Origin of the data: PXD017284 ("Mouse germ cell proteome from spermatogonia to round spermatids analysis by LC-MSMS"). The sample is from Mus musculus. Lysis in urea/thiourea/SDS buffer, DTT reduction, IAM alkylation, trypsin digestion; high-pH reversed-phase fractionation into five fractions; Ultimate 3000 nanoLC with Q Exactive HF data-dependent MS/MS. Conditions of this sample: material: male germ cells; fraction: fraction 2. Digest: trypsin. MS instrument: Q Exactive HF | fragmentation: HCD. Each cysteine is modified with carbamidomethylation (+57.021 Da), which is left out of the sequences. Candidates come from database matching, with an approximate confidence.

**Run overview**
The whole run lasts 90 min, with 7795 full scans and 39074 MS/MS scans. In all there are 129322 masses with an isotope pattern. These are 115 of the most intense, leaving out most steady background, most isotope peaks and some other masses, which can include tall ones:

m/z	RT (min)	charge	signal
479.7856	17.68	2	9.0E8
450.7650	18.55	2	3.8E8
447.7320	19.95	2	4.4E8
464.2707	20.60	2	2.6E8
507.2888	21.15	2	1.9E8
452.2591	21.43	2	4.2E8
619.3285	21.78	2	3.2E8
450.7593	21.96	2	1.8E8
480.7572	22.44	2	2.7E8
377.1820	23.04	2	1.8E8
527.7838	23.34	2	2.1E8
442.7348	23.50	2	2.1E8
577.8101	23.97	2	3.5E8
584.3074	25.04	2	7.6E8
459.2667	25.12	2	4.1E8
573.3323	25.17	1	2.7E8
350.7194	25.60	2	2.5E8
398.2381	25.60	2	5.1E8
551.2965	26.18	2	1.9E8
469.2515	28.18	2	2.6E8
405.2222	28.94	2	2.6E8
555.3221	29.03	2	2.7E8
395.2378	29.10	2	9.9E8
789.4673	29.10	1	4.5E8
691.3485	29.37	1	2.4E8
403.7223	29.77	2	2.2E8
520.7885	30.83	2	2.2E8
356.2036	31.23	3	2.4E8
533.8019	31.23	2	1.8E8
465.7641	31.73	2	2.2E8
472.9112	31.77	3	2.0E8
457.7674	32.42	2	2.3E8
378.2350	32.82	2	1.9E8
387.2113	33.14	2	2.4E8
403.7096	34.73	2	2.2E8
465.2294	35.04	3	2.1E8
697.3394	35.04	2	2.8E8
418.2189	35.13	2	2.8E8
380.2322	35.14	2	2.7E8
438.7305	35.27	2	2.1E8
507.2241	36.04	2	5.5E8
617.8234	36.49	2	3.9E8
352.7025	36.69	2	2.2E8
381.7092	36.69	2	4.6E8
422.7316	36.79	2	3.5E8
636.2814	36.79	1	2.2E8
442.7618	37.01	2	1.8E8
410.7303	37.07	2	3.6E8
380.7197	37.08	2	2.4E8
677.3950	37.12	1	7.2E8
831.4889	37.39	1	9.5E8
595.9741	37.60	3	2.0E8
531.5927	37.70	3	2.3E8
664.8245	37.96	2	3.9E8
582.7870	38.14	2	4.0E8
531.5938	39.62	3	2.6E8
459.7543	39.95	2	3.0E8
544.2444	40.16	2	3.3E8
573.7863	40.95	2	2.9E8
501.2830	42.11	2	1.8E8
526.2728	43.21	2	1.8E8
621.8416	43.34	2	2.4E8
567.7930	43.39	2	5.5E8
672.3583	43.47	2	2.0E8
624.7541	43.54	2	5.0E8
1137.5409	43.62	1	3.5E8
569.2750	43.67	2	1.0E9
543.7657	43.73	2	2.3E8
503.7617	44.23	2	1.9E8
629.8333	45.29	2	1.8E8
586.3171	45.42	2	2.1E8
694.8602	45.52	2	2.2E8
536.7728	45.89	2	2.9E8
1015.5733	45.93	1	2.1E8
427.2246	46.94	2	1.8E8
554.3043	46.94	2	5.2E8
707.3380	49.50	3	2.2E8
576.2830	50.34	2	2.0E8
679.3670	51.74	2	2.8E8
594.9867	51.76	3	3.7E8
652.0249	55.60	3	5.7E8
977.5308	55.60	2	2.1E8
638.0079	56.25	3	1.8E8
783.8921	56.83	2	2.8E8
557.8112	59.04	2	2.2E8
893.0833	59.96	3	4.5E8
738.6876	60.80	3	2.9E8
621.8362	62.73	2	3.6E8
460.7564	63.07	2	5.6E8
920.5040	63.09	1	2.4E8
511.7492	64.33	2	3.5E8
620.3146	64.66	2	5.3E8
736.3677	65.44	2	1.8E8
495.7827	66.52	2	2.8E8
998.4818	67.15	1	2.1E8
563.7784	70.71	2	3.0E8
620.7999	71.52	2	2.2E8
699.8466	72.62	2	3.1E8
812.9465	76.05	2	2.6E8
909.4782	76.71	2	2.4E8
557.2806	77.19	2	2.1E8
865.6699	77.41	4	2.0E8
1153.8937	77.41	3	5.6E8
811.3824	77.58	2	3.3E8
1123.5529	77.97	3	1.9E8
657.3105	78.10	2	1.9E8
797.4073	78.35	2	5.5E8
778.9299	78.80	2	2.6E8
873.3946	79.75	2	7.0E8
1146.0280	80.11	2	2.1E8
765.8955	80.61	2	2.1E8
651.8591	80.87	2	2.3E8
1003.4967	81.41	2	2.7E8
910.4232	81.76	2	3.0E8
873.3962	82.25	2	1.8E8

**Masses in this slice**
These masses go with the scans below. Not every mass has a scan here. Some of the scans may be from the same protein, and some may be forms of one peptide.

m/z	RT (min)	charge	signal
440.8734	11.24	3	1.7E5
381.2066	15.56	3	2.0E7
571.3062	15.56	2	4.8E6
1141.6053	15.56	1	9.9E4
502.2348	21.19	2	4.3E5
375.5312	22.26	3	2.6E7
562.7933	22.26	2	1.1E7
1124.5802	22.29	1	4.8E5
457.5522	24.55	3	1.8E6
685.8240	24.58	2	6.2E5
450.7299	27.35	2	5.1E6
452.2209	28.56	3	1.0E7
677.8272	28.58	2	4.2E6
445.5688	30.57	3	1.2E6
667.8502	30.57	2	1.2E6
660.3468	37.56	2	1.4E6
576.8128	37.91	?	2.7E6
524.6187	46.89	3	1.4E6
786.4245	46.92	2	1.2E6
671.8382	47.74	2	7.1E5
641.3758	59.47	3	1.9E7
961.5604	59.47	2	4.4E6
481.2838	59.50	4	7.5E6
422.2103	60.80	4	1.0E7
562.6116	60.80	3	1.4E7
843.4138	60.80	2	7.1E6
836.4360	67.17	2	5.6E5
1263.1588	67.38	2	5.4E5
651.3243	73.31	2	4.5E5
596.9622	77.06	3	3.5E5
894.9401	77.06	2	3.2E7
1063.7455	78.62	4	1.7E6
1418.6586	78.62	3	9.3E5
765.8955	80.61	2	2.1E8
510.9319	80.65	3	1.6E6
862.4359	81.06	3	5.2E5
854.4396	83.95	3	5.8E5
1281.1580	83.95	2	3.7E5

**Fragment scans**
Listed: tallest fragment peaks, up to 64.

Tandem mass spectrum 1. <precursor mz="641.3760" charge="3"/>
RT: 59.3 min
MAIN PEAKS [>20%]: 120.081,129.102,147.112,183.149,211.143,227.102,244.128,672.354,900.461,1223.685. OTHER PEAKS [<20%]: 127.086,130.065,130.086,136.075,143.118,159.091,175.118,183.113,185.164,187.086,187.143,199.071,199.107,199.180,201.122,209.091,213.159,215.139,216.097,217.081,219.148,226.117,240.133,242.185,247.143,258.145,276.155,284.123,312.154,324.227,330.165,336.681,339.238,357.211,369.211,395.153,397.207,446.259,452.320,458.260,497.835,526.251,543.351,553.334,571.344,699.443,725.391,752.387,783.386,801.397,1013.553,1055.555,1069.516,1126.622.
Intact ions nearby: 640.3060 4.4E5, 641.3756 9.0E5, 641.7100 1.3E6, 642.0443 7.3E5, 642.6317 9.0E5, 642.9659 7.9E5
Sequence: KDTIIKPLLVEPEGLEK
Confidence in the match: confident
Source protein: Alpha-2-macroglobulin (A2M, Q7SIH1, Bos taurus), a common contaminant
Identified fragments: 129.102 y1-18, 672.354 y6, 147.112 y1, 1223.685 y11, 900.461 y8, 244.128 b2, 227.102 b2-17, 446.259 y4, 801.397 y7, 130.086 y1-17, 312.154 int DTI-18, 1013.553 y9, 284.123 int PEG, 397.207 int PEGL, 783.386 y7-18, 330.165 int DTI, 571.344 b5, 324.227 int PLL, 276.155 y2, 258.145 y2-18, 526.251 int PEGLE, 226.117 b2-18, 458.260 b4, 452.320 int IIKP, 699.443 b6, 543.351 a5, 553.334 b5-18, 1126.622 y10, 339.238 int IKP, 336.681 y6^2+

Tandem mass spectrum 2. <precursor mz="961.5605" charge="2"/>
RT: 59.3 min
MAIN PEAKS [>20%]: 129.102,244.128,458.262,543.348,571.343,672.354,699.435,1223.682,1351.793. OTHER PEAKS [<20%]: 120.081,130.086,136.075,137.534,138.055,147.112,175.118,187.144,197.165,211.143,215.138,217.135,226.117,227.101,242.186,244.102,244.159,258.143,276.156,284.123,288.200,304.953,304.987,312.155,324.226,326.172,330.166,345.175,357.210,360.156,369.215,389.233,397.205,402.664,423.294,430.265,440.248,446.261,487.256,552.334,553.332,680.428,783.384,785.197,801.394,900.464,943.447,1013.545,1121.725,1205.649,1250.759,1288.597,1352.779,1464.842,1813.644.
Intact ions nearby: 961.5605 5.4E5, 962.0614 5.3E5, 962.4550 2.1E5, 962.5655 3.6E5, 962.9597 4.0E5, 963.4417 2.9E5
The same neutral mass as scan 1, at another charge and at about the same time. Recurring here: scan 1's y1, y2, y4, y6, y7, y8, y9 and y11.
Sequence: KDTIIKPLLVEPEGLEK
Confidence in the match: confident
Source protein: Alpha-2-macroglobulin (A2M, Q7SIH1, Bos taurus), a common contaminant
Identified fragments: 1223.682 y11, 672.354 y6, 129.102 y1-18, 244.128 b2, 571.343 b5, 699.435 b6, 543.348 a5, 458.262 b4, 430.265 a4, 801.394 y7, 258.143 y2-18, 1250.759 b11, 553.332 b5-18, 446.261 y4, 215.138 int TI, 147.112 y1, 440.248 b4-18, 226.117 b2-18, 345.175 b3, 130.086 y1-17, 1013.545 y9, 187.144 int TI-28, 284.123 int PEG, 900.464 y8, 1121.725 b10, 276.156 y2, 397.205 int PEGL, 242.186 int IK, 312.155 int DTI-18, 227.101 b2-17, 330.166 int DTI, 783.384 y7-18, 423.294 int PLLV, 389.233 y3, 211.143 int PL, 552.334 int PLLVE, 324.226 int PLL, 326.172 int VEP

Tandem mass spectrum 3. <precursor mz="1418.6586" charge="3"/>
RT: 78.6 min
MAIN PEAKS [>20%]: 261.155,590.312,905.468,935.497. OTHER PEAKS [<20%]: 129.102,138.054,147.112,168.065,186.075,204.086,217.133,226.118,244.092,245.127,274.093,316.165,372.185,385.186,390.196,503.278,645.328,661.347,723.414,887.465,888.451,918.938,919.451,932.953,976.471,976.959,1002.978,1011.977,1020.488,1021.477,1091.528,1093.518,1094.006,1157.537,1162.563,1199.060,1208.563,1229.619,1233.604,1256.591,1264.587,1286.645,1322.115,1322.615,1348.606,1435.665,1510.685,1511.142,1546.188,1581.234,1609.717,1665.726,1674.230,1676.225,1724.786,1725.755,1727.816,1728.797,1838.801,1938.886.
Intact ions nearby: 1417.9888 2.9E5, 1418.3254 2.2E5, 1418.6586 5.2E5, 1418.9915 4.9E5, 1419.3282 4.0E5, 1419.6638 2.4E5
Sequence: GGELPLRPDFFGPSQEHSAYQTIDSSSDAAADPFASLENK picked at isotope +2
Confidence in the match: confident
Source protein: Type-1 angiotensin II receptor-associated protein (Agtrap, Q9WVK0)
Identified fragments: 905.468 y8, 261.155 y2, 935.497 b9, 590.312 y5, 1674.230 b32^2+, 244.092 b3, 723.414 b7, 129.102 y1-18, 1322.615 b24^2+ iso1, 372.185 y3-18, 661.347 y6, 503.278 y4, 1011.977 b19^2+, 1727.816 b16, 1020.488 y9, 390.196 y3, 1162.563 y11, 1609.717 y16, 1233.604 y12, 1091.528 y10, 1157.537 b21^2+, 932.953 b17^2+, 147.112 y1, 245.127 int PF, 1199.060 b22-18^2+, 1229.619 b11, 1002.978 b19-18^2+, 887.465 y8-18, 1322.115 b24^2+, 217.133 int PF-28, 1286.645 b12, 976.471 b18^2+, 888.451 y8-17, 316.165 int PFA, 1665.726 b32-17^2+, 1093.518 b20^2+, 1435.665 y14, 1264.587 b23^2+, 1938.886 y19, 1581.234 b30^2+, 1348.606 y13

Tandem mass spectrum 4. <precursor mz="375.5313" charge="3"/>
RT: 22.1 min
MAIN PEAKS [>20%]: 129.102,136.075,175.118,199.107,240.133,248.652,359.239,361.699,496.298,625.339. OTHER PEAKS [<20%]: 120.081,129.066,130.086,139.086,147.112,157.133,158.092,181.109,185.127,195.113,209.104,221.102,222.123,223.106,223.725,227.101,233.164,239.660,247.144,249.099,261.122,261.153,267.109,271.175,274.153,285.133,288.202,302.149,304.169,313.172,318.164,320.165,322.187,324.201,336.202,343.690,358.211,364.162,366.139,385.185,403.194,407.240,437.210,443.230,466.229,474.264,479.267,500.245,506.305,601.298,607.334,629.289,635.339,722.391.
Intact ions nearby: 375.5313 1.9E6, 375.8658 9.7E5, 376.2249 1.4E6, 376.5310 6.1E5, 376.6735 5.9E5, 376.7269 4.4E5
Sequence: (pyro)-QKYPEHAIR
Confidence in the match: confident
Source protein: DNA replication licensing factor MCM5 (Mcm5, P49718)
Identified fragments: 359.239 y3, 175.118 y1, 496.298 y4, 136.075 imm. Y, 361.699 y6^2+, 248.652 y4^2+, 625.339 y5, 240.133 b2, 199.107 int PE-28, 222.123 b2-18, 385.185 b3-18, 722.391 y6, 288.202 y2, 403.194 b3, 209.104 int HA, 227.101 int PE, 304.169 y5-18^2+, 157.133 int AI-28, 158.092 y1-17, 223.106 b2-17, 607.334 y5-18, 249.099 int EH-18, 267.109 int EH, 261.122 int YP, 443.230 y7^2+, 629.289 b5, 271.175 y2-17, 322.187 int HAI, 500.245 b4, 313.172 y5^2+, 479.267 y4-17, 364.162 int PEH, 601.298 a5, 181.109 int HA-28, 185.127 int AI

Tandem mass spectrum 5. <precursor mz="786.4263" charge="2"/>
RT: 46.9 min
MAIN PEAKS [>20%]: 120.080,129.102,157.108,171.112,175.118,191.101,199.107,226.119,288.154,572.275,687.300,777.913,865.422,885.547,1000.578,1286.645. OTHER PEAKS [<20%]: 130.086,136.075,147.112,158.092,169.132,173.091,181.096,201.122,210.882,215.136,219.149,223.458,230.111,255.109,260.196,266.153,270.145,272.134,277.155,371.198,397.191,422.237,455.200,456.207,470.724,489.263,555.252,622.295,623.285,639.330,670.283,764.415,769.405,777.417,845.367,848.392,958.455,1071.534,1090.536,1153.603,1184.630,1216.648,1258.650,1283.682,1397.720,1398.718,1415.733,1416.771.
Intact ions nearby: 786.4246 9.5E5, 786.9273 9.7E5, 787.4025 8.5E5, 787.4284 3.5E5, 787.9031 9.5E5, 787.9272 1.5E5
Sequence: RQATDDASLLIVNR
Confidence in the match: confident
Source protein: E3 ubiquitin-protein ligase BRE1A (Rnf20, Q5DTM8)
Identified fragments: 777.913 prec-17^2+, 175.118 y1, 687.300 b6, 572.275 b5, 885.547 y8, 1000.578 y9, 157.108 y1-18, 958.455 b9, 1071.534 b10, 272.134 y2-17, 1398.718 y13-17, 158.092 y1-17, 1397.720 b13, 670.283 b6-17, 777.417 prec-18^2+, 1184.630 b11, 1216.648 y11, 371.198 y3-17, 555.252 b5-17, 1415.733 y13, 1283.682 b12, 845.367 b8, 470.724 b9-18^2+

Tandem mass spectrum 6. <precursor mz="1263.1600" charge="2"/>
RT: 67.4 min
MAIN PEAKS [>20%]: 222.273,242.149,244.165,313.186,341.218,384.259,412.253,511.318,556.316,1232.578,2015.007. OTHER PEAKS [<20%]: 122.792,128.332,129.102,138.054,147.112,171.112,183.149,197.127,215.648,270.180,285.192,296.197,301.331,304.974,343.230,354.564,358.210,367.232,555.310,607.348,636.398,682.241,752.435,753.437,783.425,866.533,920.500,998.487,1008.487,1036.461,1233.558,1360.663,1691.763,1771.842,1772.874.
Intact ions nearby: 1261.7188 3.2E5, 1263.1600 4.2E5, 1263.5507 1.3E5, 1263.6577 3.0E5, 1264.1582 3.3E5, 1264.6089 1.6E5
Sequence: AAVAVVPLLSEDKPVTMSETENPK
Confidence in the match: probable
Source protein: Zinc finger CCCH domain-containing protein 11A (Zc3h11a, Q6NZF1)
Identified fragments: 412.253 b5, 313.186 b4, 2015.007 y18, 242.149 b3, 384.259 a5, 1232.578 y11, 341.218 int AVAV, 244.165 y2, 511.318 b6, 171.112 int AV, 367.232 int AVVP, 1360.663 y12, 1691.763 y15, 1036.461 y9, 147.112 y1, 197.127 int VP, 296.197 int VVP, 270.180 int VAV, 285.192 a4, 358.210 y3, 129.102 y1-18

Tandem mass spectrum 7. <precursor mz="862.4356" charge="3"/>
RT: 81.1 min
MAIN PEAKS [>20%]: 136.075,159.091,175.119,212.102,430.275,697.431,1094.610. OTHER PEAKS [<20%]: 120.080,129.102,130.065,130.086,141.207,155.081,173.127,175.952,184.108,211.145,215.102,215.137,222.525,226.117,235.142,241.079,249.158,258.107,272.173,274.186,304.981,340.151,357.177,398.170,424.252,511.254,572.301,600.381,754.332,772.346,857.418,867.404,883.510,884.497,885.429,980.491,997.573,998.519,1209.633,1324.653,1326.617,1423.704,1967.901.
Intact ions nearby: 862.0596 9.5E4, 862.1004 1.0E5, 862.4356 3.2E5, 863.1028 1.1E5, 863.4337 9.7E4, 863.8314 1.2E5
Sequence: QEVEGTAGLLYVDDPNWPGIGVVR picked at isotope +1
Confidence in the match: confident
Source protein: Pyridoxal-dependent decarboxylase domain-containing protein 1 (Pdxdc1, Q99K01)
Identified fragments: 697.431 y7, 1094.610 y10, 136.075 imm. Y, 159.091 imm. W, 212.102 int PN, 175.119 y1, 430.275 y4, 1324.653 y12, 885.429 b9, 883.510 y8, 772.346 b8, 998.519 b10, 600.381 y6, 258.107 b2, 274.186 y2, 357.177 b3, 754.332 b8-18, 1209.633 y11, 184.108 int PN-28, 340.151 b3-17, 424.252 int PGIGV, 980.491 b10-18, 241.079 b2-17, 155.081 int PG, 215.102 int VD, 1967.901 b18-17

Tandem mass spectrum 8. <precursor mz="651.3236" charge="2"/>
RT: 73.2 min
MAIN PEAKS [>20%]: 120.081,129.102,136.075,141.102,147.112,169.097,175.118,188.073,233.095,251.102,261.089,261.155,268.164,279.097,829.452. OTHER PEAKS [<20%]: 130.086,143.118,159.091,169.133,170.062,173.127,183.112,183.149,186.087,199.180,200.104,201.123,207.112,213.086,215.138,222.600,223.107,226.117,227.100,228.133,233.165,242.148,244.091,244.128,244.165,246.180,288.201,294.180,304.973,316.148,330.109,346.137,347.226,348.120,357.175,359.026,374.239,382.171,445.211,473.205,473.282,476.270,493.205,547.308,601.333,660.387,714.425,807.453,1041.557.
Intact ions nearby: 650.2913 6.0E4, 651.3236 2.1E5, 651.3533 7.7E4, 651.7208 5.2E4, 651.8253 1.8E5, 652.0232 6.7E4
Sequence: MESFFLAETVK
Confidence in the match: confident
Source protein: ER degradation-enhancing alpha-mannosidase-like protein 2 (Edem2, Q8BJT9)
Identified fragments: 120.081 imm. F, 129.102 y1-18, 147.112 y1, 233.095 a2, 261.089 b2, 130.086 y1-17, 660.387 y6, 807.453 y7, 246.180 y2, 347.226 y3, 348.120 b3, 476.270 y4, 1041.557 y9, 547.308 y5, 330.109 b3-18

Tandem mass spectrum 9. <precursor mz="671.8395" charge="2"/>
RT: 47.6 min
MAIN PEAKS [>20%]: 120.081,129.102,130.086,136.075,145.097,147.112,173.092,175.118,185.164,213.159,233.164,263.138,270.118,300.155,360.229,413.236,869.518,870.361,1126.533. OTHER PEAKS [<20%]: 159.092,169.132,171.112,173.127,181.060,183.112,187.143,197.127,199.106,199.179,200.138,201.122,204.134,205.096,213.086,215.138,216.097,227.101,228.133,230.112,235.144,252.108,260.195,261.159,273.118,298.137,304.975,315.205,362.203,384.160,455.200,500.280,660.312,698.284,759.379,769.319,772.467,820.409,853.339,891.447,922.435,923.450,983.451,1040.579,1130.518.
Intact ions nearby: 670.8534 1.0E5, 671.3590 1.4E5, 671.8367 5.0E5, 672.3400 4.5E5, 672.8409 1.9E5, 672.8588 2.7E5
Sequence: VIFITANEANHN
Confidence in the match: confident
Source protein: Alpha-2-macroglobulin (A2M, Q7SIH1, Bos taurus), a common contaminant
Identified fragments: 120.081 imm. F, 185.164 a2, 213.159 b2, 270.118 y2, 870.361 y8, 360.229 b3, 384.160 y3, 769.319 y7, 698.284 y6, 983.451 y9, 252.108 y2-18, 455.200 y4, 1130.518 y10, 362.203 int FIT, 853.339 y8-17

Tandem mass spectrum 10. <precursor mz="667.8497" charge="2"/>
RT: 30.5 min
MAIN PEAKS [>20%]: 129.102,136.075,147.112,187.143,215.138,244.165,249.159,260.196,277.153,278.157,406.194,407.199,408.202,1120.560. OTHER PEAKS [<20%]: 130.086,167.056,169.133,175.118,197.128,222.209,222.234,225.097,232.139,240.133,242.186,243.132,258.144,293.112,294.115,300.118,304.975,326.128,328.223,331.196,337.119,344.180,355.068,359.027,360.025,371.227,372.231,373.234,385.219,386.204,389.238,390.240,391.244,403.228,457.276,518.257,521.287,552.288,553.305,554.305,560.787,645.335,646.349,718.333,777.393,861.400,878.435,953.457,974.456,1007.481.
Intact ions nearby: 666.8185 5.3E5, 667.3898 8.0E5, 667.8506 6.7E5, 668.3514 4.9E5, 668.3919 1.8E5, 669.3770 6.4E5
Sequence: TIIETMKDQQK
Confidence in the match: confident
Source protein: SH3 domain-containing kinase-binding protein 1 (Sh3kbp1, Q8R550)
Identified fragments: 187.143 a2, 215.138 b2, 129.102 y1-18, 147.112 y1, 1120.560 y9, 130.086 y1-17, 878.435 y7, 1007.481 y8, 518.257 y4, 646.349 y5, 777.393 y6, 197.128 b2-18, 560.787 y9^2+, 386.204 y3-17, 344.180 int IET, 258.144 y2-17, 328.223 b3, 861.400 y7-17, 403.228 y3, 385.219 y3-18

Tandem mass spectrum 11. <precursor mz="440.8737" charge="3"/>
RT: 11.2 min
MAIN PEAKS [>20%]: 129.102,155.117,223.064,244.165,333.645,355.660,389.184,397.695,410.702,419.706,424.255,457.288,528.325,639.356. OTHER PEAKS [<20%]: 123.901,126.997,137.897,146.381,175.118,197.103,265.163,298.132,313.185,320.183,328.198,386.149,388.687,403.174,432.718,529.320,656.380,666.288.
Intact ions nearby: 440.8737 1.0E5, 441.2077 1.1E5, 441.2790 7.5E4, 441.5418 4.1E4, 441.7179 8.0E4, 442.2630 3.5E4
Sequence: KCNM(ox)DQAGRPK
Confidence in the match: confident
Source protein: DNA replication licensing factor MCM5 (Mcm5, P49718)
Identified fragments: 129.102 y1-18, 528.325 y5, 457.288 y4, 244.165 y2, 639.356 y6-17, 320.183 y6-17^2+, 386.149 b3-17, 656.380 y6, 403.174 b3

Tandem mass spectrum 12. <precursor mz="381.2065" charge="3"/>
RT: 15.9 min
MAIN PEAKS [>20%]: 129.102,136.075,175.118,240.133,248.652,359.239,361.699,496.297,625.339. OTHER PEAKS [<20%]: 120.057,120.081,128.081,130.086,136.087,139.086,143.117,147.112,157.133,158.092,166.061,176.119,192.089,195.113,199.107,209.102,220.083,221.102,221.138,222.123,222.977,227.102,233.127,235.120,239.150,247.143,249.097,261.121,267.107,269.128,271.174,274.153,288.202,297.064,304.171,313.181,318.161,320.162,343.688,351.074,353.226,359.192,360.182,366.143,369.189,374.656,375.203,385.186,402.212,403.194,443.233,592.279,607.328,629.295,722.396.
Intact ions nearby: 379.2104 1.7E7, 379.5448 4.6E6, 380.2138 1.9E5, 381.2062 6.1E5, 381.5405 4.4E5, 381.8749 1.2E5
Against scan 4, this peptide measures about 17.03 Da heavier. Shared peaks include scan 4's y2, y3, y4, y4^2+, y5, y6, y6^2+ and y7^2+.
Sequence: QKYPEHAIR
Confidence in the match: confident
Source protein: DNA replication licensing factor MCM5 (Mcm5, P49718)
Identified fragments: 359.239 y3, 136.075 imm. Y, 175.118 y1, 496.297 y4, 248.652 y4^2+, 361.699 y6^2+, 625.339 y5, 240.133 b2-17, 722.396 y6, 199.107 int PE-28, 288.202 y2, 239.150 b2-18, 120.081 b2-18^2+, 227.102 int PE, 403.194 b3-17, 158.092 y1-17, 209.102 int HA, 304.171 y5-18^2+, 249.097 int EH-18, 607.328 y5-18, 402.212 b3-18, 267.107 int EH, 375.203 prec-18^3+, 233.127 int YP-28, 271.174 y2-17, 443.233 y7^2+, 261.121 int YP, 629.295 b5-17

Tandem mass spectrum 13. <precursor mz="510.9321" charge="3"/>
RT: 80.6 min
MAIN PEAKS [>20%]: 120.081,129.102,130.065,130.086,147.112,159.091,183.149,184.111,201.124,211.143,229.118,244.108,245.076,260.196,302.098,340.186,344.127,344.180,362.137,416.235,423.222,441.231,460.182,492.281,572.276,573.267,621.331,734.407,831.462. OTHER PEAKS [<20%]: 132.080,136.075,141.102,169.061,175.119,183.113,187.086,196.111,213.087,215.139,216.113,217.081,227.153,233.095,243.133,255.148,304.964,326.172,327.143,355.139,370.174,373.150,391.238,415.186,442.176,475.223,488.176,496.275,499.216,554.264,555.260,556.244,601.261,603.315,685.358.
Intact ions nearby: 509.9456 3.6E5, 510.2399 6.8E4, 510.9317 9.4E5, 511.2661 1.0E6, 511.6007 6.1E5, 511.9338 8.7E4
Sequence: LDEGWVPLETMIK
Confidence in the match: confident
Source protein: Lupus La protein homolog (Ssb, P32067)
Identified fragments: 159.091 imm. W, 831.462 y7, 147.112 y1, 734.407 y6, 621.331 y5, 441.231 int PLET, 302.098 int DEG, 340.186 int PLE, 229.118 b2, 573.267 a5, 130.086 y1-17, 260.196 y2, 416.235 y7^2+, 129.102 y1-18, 492.281 y4, 201.124 a2, 572.276 int PLETM, 344.180 int LET, 344.127 int ETM-18, 362.137 int ETM, 488.176 int DEGW, 373.150 int EGW, 355.139 int EGW-18, 415.186 b4, 391.238 y3, 326.172 int LET-18, 603.315 y5-18, 601.261 b5, 685.358 int PLETMI, 475.223 int LETM

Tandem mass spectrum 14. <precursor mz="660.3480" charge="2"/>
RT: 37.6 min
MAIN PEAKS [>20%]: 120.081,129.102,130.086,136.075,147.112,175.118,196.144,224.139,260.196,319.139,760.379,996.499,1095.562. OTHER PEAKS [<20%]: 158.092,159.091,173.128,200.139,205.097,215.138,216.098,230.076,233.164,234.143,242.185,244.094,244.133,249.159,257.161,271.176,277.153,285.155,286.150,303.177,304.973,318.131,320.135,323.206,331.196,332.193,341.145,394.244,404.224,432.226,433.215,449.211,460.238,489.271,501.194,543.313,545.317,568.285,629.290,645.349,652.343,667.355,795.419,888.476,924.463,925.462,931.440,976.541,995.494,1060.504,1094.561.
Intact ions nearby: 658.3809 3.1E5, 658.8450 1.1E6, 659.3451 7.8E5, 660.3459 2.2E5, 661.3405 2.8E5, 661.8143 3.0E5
Sequence: FGNLKN(deam)GVNDIK
Confidence in the match: confident
Source protein: cAMP-dependent protein kinase catalytic subunit alpha (Prkaca, P05132)
Identified fragments: 129.102 y1-18, 120.081 imm. F, 147.112 y1, 319.139 b3, 260.196 y2, 760.379 y7, 130.086 y1-17, 1060.504 b10, 205.097 b2, 888.476 y8, 432.226 b4, 645.349 y6, 242.185 y2-18, 285.155 int GNL, 489.271 y4

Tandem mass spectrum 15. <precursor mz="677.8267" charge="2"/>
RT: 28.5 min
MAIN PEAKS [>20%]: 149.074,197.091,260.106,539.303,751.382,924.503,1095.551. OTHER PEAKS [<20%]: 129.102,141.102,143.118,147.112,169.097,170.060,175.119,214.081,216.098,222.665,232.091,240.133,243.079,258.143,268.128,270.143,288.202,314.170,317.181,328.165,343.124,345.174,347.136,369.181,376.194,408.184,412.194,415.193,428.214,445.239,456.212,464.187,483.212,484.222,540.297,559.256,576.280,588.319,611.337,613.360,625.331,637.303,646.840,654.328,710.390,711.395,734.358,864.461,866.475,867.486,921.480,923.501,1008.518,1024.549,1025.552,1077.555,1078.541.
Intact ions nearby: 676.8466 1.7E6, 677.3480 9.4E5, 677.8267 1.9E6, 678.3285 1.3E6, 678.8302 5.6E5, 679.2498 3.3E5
Sequence: MQSSGIPDGGHIR
Confidence in the match: confident
Source protein: E3 ubiquitin-protein ligase UBR4 (Ubr4, A2AN08)
Identified fragments: 751.382 y7, 1095.551 y11, 539.303 y5, 260.106 b2, 1008.518 y10, 175.119 y1, 243.079 b2-17, 921.480 y9, 376.194 y7^2+, 347.136 b3, 216.098 int QS, 232.091 int SSG, 240.133 int SGI-18, 734.358 y7-17, 214.081 int SSG-18, 464.187 int PDGGH, 345.174 int SSGI, 864.461 y8, 654.328 y6, 258.143 int SGI, 288.202 y2, 637.303 y6-17

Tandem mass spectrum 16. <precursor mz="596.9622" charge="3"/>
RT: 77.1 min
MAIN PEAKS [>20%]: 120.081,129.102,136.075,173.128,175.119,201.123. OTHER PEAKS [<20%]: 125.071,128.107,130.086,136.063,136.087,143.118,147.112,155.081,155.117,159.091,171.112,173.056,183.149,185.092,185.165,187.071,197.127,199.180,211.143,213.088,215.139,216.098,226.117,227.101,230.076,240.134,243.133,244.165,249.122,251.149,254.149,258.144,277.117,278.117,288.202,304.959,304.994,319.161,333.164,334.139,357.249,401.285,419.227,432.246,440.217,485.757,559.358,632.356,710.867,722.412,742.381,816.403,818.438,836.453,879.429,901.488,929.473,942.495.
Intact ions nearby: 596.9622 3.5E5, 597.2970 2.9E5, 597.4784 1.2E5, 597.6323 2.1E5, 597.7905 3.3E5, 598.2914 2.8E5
Sequence: FEGIVEDYNYGTLLR
Confidence in the match: confident
Source protein: Protein PBDC1 (Pbdc1, Q9D0B6)
Identified fragments: 136.075 imm. Y, 120.081 imm. F, 175.119 y1, 559.358 y5, 334.139 b3, 277.117 b2, 249.122 a2, 722.412 y6, 818.438 y7-18, 836.453 y7, 288.202 y2, 401.285 y3
Likely co-fragmented peptide: DGGFWTVIDGK (2+), giving 147.112 y1, 173.056 b2, 230.076 b3, 319.161 y3, 432.246 y4, 632.356 y6

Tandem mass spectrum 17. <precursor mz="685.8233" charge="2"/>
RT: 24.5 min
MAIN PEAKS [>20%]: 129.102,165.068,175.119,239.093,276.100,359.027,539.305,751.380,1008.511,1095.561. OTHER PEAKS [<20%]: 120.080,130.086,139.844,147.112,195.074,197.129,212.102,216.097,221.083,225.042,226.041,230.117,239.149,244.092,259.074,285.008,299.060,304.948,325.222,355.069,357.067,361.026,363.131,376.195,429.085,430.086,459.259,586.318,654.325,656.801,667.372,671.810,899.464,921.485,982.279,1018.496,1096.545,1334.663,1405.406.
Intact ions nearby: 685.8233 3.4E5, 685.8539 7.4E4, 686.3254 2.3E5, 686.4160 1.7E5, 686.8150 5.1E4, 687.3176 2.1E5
Against scan 15, the neutral mass is about 15.99 Da heavier. Shared peaks include that scan's y1, y5, y6, y7, y7^2+, y9, y10 and y11. Shifted by that mass: that scan's b2 to 276.100, b3 to 363.131.
Sequence: M(ox)QSSGIPDGGHIR
Confidence in the match: confident
Source protein: E3 ubiquitin-protein ligase UBR4 (Ubr4, A2AN08)
Identified fragments: 751.380 y7, 539.305 y5, 175.119 y1, 276.100 b2, 1095.561 y11, 1008.511 y10, 921.485 y9, 216.097 int QS, 212.102 b2-64, 363.131 b3, 259.074 b2-17, 654.325 y6, 376.195 y7^2+

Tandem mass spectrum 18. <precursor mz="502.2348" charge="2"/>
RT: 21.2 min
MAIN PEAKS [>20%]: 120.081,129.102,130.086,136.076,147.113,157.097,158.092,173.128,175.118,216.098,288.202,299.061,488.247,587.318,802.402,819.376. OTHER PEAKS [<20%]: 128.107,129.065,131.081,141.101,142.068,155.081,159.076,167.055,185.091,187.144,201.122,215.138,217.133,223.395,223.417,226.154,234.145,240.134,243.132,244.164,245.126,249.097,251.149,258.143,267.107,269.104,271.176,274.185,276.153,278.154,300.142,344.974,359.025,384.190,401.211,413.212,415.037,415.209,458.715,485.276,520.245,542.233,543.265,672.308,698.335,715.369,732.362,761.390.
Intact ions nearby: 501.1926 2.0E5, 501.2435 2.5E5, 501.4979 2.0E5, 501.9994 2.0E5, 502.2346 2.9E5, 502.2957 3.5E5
Sequence: SPFEQHMK
Confidence in the match: confident
Source protein: Protein FAM3A (Fam3a, Q9D8T0)
Identified fragments: 129.102 y1-18, 120.081 imm. F, 157.097 a2, 130.086 y1-17, 147.113 y1, 819.376 y6, 672.308 y5, 185.091 b2, 415.209 y3, 458.715 y7^2+, 542.233 int FEQH, 278.154 y2, 543.265 y4

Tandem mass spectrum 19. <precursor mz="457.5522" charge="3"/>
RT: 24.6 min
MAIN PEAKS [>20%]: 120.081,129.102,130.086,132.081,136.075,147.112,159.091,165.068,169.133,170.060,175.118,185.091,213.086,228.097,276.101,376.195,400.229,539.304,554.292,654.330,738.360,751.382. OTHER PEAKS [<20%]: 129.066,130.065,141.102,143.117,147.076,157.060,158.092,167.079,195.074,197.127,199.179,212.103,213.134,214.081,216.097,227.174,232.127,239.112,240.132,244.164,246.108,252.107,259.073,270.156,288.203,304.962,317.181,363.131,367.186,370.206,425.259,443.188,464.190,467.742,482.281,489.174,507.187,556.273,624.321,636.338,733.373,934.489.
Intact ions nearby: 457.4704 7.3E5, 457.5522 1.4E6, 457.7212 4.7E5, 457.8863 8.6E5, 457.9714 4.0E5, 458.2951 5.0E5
Same neutral mass as scan 17, at another charge and at about the same time. Recurring here: that scan's b2, b3, y1, y5, y6, y7 and y7^2+.
Sequence: M(ox)QSSGIPDGGHIR
Confidence in the match: confident
Source protein: E3 ubiquitin-protein ligase UBR4 (Ubr4, A2AN08)
Identified fragments: 539.304 y5, 654.330 y6, 751.382 y7, 175.118 y1, 376.195 y7^2+, 276.101 b2, 213.086 int PD, 185.091 int PD-28, 212.103 b2-64, 288.203 y2, 270.156 y5^2+, 489.174 b5-18, 363.131 b3, 259.073 b2-17, 213.134 y3^2+, 252.107 int GGH, 556.273 b6-64, 507.187 b5, 367.186 y7-18^2+, 482.281 y4, 158.092 y1-17, 464.190 int PDGGH, 733.373 y7-18, 443.188 b5-64, 216.097 int QS, 425.259 y3
Likely co-fragmented peptide: WATHGEPNPVNSHPQR (4+), giving 400.229 y3, 624.321 y5, 738.360 y6, 934.489 y8

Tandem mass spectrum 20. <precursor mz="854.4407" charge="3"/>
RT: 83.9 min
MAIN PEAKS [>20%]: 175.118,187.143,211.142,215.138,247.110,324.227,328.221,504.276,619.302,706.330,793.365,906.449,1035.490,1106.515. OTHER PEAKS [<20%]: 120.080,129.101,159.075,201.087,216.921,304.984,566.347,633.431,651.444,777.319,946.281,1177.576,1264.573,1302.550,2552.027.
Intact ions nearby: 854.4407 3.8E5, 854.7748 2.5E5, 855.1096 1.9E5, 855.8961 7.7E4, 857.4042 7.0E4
Sequence: TLLPLLLESSTESAAEISSN(deam)SLER
Confidence in the match: confident
Source protein: E3 ubiquitin-protein ligase UBR4 (Ubr4, A2AN08)
Identified fragments: 793.365 y7, 215.138 b2, 187.143 a2, 504.276 y4, 906.449 y8, 706.330 y6, 1035.490 y9, 324.227 int LLP, 175.118 y1, 619.302 y5, 211.142 int LP, 328.221 b3, 651.444 b6, 633.431 b6-18, 159.075 int SA, 201.087 int AE

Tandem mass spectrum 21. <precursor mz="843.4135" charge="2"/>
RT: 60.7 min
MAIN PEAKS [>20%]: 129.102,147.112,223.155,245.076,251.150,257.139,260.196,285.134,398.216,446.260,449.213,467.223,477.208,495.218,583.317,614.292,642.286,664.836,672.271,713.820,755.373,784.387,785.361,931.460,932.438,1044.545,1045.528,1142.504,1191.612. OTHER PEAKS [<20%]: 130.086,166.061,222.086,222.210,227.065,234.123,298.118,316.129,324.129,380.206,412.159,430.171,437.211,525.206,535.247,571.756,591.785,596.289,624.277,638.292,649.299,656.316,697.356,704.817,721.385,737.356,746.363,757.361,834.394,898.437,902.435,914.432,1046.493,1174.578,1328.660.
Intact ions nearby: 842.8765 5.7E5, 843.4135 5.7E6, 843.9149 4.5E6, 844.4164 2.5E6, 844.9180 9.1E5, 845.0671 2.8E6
Sequence: EDLHFLFSNHGEIK
Confidence in the match: confident
Source protein: Lupus La protein homolog (Ssb, P32067)
Identified fragments: 1191.612 y10, 495.218 b4, 1044.545 y9, 931.460 y8, 467.223 a4, 642.286 b5, 477.208 b4-18, 446.260 y4, 251.150 int LH, 260.196 y2, 285.134 int HF, 784.387 y7, 147.112 y1, 129.102 y1-18, 583.317 y5, 713.820 b12^2+, 614.292 a5, 398.216 int LHF, 245.076 b2, 664.836 y11^2+, 257.139 int HF-28, 755.373 b6, 223.155 int LH-28, 624.277 b5-18, 130.086 y1-17, 1174.578 y10-17, 704.817 b12-18^2+, 1328.660 y11, 324.129 int HGE, 697.356 y6, 227.065 b2-18, 914.432 y8-17, 649.299 b11^2+, 737.356 b6-18, 721.385 y12^2+, 437.211 int HGEI, 902.435 b7

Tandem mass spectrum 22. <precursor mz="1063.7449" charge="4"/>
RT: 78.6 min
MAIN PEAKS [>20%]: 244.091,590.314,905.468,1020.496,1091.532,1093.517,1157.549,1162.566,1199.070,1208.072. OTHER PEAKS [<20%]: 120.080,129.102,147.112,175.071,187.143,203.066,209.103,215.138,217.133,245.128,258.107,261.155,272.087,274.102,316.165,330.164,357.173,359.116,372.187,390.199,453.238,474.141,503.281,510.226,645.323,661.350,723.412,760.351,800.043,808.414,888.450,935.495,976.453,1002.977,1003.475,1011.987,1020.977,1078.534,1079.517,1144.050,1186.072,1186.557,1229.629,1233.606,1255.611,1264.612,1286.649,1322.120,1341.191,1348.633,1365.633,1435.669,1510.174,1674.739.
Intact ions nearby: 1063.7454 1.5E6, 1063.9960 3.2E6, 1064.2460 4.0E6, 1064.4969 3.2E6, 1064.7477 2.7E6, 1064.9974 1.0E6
Sequence: GGELPLRPDFFGPSQEHSAYQTIDSSSDAAADPFASLENK
Confidence in the match: confident
Source protein: Type-1 angiotensin II receptor-associated protein (Agtrap, Q9WVK0)
Identified fragments: 905.468 y8, 1091.532 y10, 1020.496 y9, 1157.549 b21^2+, 1199.070 b22-18^2+, 1093.517 b20^2+, 1162.566 y11, 244.091 b3, 590.314 y5, 1208.072 b22^2+, 1322.120 b24^2+, 661.350 y6, 1011.987 b19^2+, 261.155 y2, 1264.612 b23^2+, 503.281 y4, 1255.611 b23-18^2+, 453.238 y8^2+, 935.495 b9, 1233.606 y12, 245.128 int PF, 203.066 int DS, 1286.649 b12, 129.102 y1-18, 1003.475 y9-17, 217.133 int PF-28, 1229.629 b11, 390.199 y3, 1435.669 y14, 316.165 int PFA, 215.138 int TI, 1348.633 y13, 372.187 y3-18, 808.414 y7, 274.102 int SDA, 187.143 int TI-28, 723.412 b7, 357.173 b4, 888.450 y8-17, 1510.174 b28^2+, 120.080 imm. F, 330.164 int TID, 1002.977 b19-18^2+, 258.107 int QE, 1365.633 b25^2+, 147.112 y1, 976.453 b18^2+, 645.323 int PFASLE, 175.071 int SS

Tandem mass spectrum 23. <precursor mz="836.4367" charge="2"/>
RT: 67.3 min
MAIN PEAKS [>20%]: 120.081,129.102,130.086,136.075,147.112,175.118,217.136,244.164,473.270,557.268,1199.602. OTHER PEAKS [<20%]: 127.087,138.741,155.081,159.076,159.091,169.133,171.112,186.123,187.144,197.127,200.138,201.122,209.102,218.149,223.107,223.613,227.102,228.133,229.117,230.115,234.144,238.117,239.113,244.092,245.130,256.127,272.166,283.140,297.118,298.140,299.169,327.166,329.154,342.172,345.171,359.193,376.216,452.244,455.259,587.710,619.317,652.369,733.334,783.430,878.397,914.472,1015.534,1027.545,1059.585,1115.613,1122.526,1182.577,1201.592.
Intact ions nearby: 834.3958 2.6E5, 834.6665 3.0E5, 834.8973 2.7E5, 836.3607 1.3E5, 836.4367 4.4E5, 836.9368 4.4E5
Sequence: RGDIN(deam)LLMLGDPGTAK
Confidence in the match: confident
Source protein: DNA replication licensing factor MCM5 (Mcm5, P49718)
Identified fragments: 473.270 y5, 1199.602 b11, 557.268 b5, 129.102 y1-18, 147.112 y1, 130.086 y1-17, 217.136 int LM-28, 329.154 b3, 218.149 y2, 455.259 y5-18, 155.081 int PG, 201.122 y2-17, 327.166 int PGTA, 171.112 int LG, 200.138 y2-18, 783.430 b7, 245.130 int LM, 1027.545 b9, 159.076 int GT, 1115.613 y11, 1182.577 b11-17, 127.087 int PG-28, 238.117 int PGT-18, 376.216 y4, 256.127 int PGT, 914.472 b8, 359.193 y4-17, 229.117 int DI

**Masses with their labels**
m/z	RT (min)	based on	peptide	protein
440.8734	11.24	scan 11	KCNM(ox)DQAGRPK	Mcm5
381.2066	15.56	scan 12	QKYPEHAIR	Mcm5
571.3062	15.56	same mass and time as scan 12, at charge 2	QKYPEHAIR	Mcm5
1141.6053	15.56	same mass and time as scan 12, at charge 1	QKYPEHAIR	Mcm5
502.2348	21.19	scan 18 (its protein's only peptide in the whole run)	SPFEQHMK	Fam3a (rests on one peptide)
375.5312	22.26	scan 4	(pyro)-QKYPEHAIR	Mcm5
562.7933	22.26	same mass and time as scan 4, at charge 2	(pyro)-QKYPEHAIR	Mcm5
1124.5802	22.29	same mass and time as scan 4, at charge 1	(pyro)-QKYPEHAIR	Mcm5
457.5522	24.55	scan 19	M(ox)QSSGIPDGGHIR	Ubr4
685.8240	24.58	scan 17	M(ox)QSSGIPDGGHIR	Ubr4
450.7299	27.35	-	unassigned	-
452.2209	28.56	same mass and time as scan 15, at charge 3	MQSSGIPDGGHIR	Ubr4
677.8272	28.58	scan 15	MQSSGIPDGGHIR	Ubr4
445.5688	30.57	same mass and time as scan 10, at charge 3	TIIETMKDQQK	Sh3kbp1
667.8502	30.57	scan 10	TIIETMKDQQK	Sh3kbp1
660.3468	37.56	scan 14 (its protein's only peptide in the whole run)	FGNLKN(deam)GVNDIK	Prkaca (rests on one peptide)
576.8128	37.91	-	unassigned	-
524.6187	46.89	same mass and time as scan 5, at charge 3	RQATDDASLLIVNR	Rnf20
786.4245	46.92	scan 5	RQATDDASLLIVNR	Rnf20
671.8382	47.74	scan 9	VIFITANEANHN	A2M of Bos taurus, a contaminant
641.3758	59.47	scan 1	KDTIIKPLLVEPEGLEK	A2M of Bos taurus, a contaminant
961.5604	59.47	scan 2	KDTIIKPLLVEPEGLEK	A2M of Bos taurus, a contaminant
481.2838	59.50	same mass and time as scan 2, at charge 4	KDTIIKPLLVEPEGLEK	A2M of Bos taurus, a contaminant
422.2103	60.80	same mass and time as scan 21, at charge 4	EDLHFLFSNHGEIK	Ssb
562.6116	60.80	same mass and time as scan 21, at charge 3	EDLHFLFSNHGEIK	Ssb
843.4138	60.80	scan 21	EDLHFLFSNHGEIK	Ssb
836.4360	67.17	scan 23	RGDIN(deam)LLMLGDPGTAK	Mcm5
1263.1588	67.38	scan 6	AAVAVVPLLSEDKPVTMSETENPK	Zc3h11a
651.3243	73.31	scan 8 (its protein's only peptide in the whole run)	MESFFLAETVK	Edem2 (rests on one peptide)
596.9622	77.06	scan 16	FEGIVEDYNYGTLLR	Pbdc1
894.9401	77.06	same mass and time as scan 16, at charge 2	FEGIVEDYNYGTLLR	Pbdc1
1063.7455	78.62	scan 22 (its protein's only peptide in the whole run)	GGELPLRPDFFGPSQEHSAYQTIDSSSDAAADPFASLENK	Agtrap (rests on one peptide)
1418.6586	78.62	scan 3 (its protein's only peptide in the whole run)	GGELPLRPDFFGPSQEHSAYQTIDSSSDAAADPFASLENK picked at isotope +2	Agtrap (rests on one peptide)
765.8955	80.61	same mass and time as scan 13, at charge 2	LDEGWVPLETMIK	Ssb
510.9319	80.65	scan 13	LDEGWVPLETMIK	Ssb
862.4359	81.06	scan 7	QEVEGTAGLLYVDDPNWPGIGVVR picked at isotope +1	Pdxdc1
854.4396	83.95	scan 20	TLLPLLLESSTESAAEISSN(deam)SLER	Ubr4
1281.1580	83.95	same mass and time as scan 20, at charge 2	TLLPLLLESSTESAAEISSN(deam)SLER	Ubr4

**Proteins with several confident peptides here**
- Scans 1, 2 and 9: 2 peptides of Alpha-2-macroglobulin (A2M, Q7SIH1, Bos taurus), a common contaminant. These scans cover residues 383-394 and 897-913 of its 1510 residues.
- Scans 4, 11, 12 and 23: 3 peptides of DNA replication licensing factor MCM5 (Mcm5, P49718). These scans cover residues 196-206, 372-387 and 701-709 of its 734 residues.
- Scans 13 and 21: 2 peptides of Lupus La protein homolog (Ssb, P32067). These scans cover residues 42-54 and 246-259 of its 415 residues.
- Scans 15, 17, 19 and 20: 2 peptides of E3 ubiquitin-protein ligase UBR4 (Ubr4, A2AN08). These scans cover residues 1312-1335 and 2738-2750 of its 5180 residues.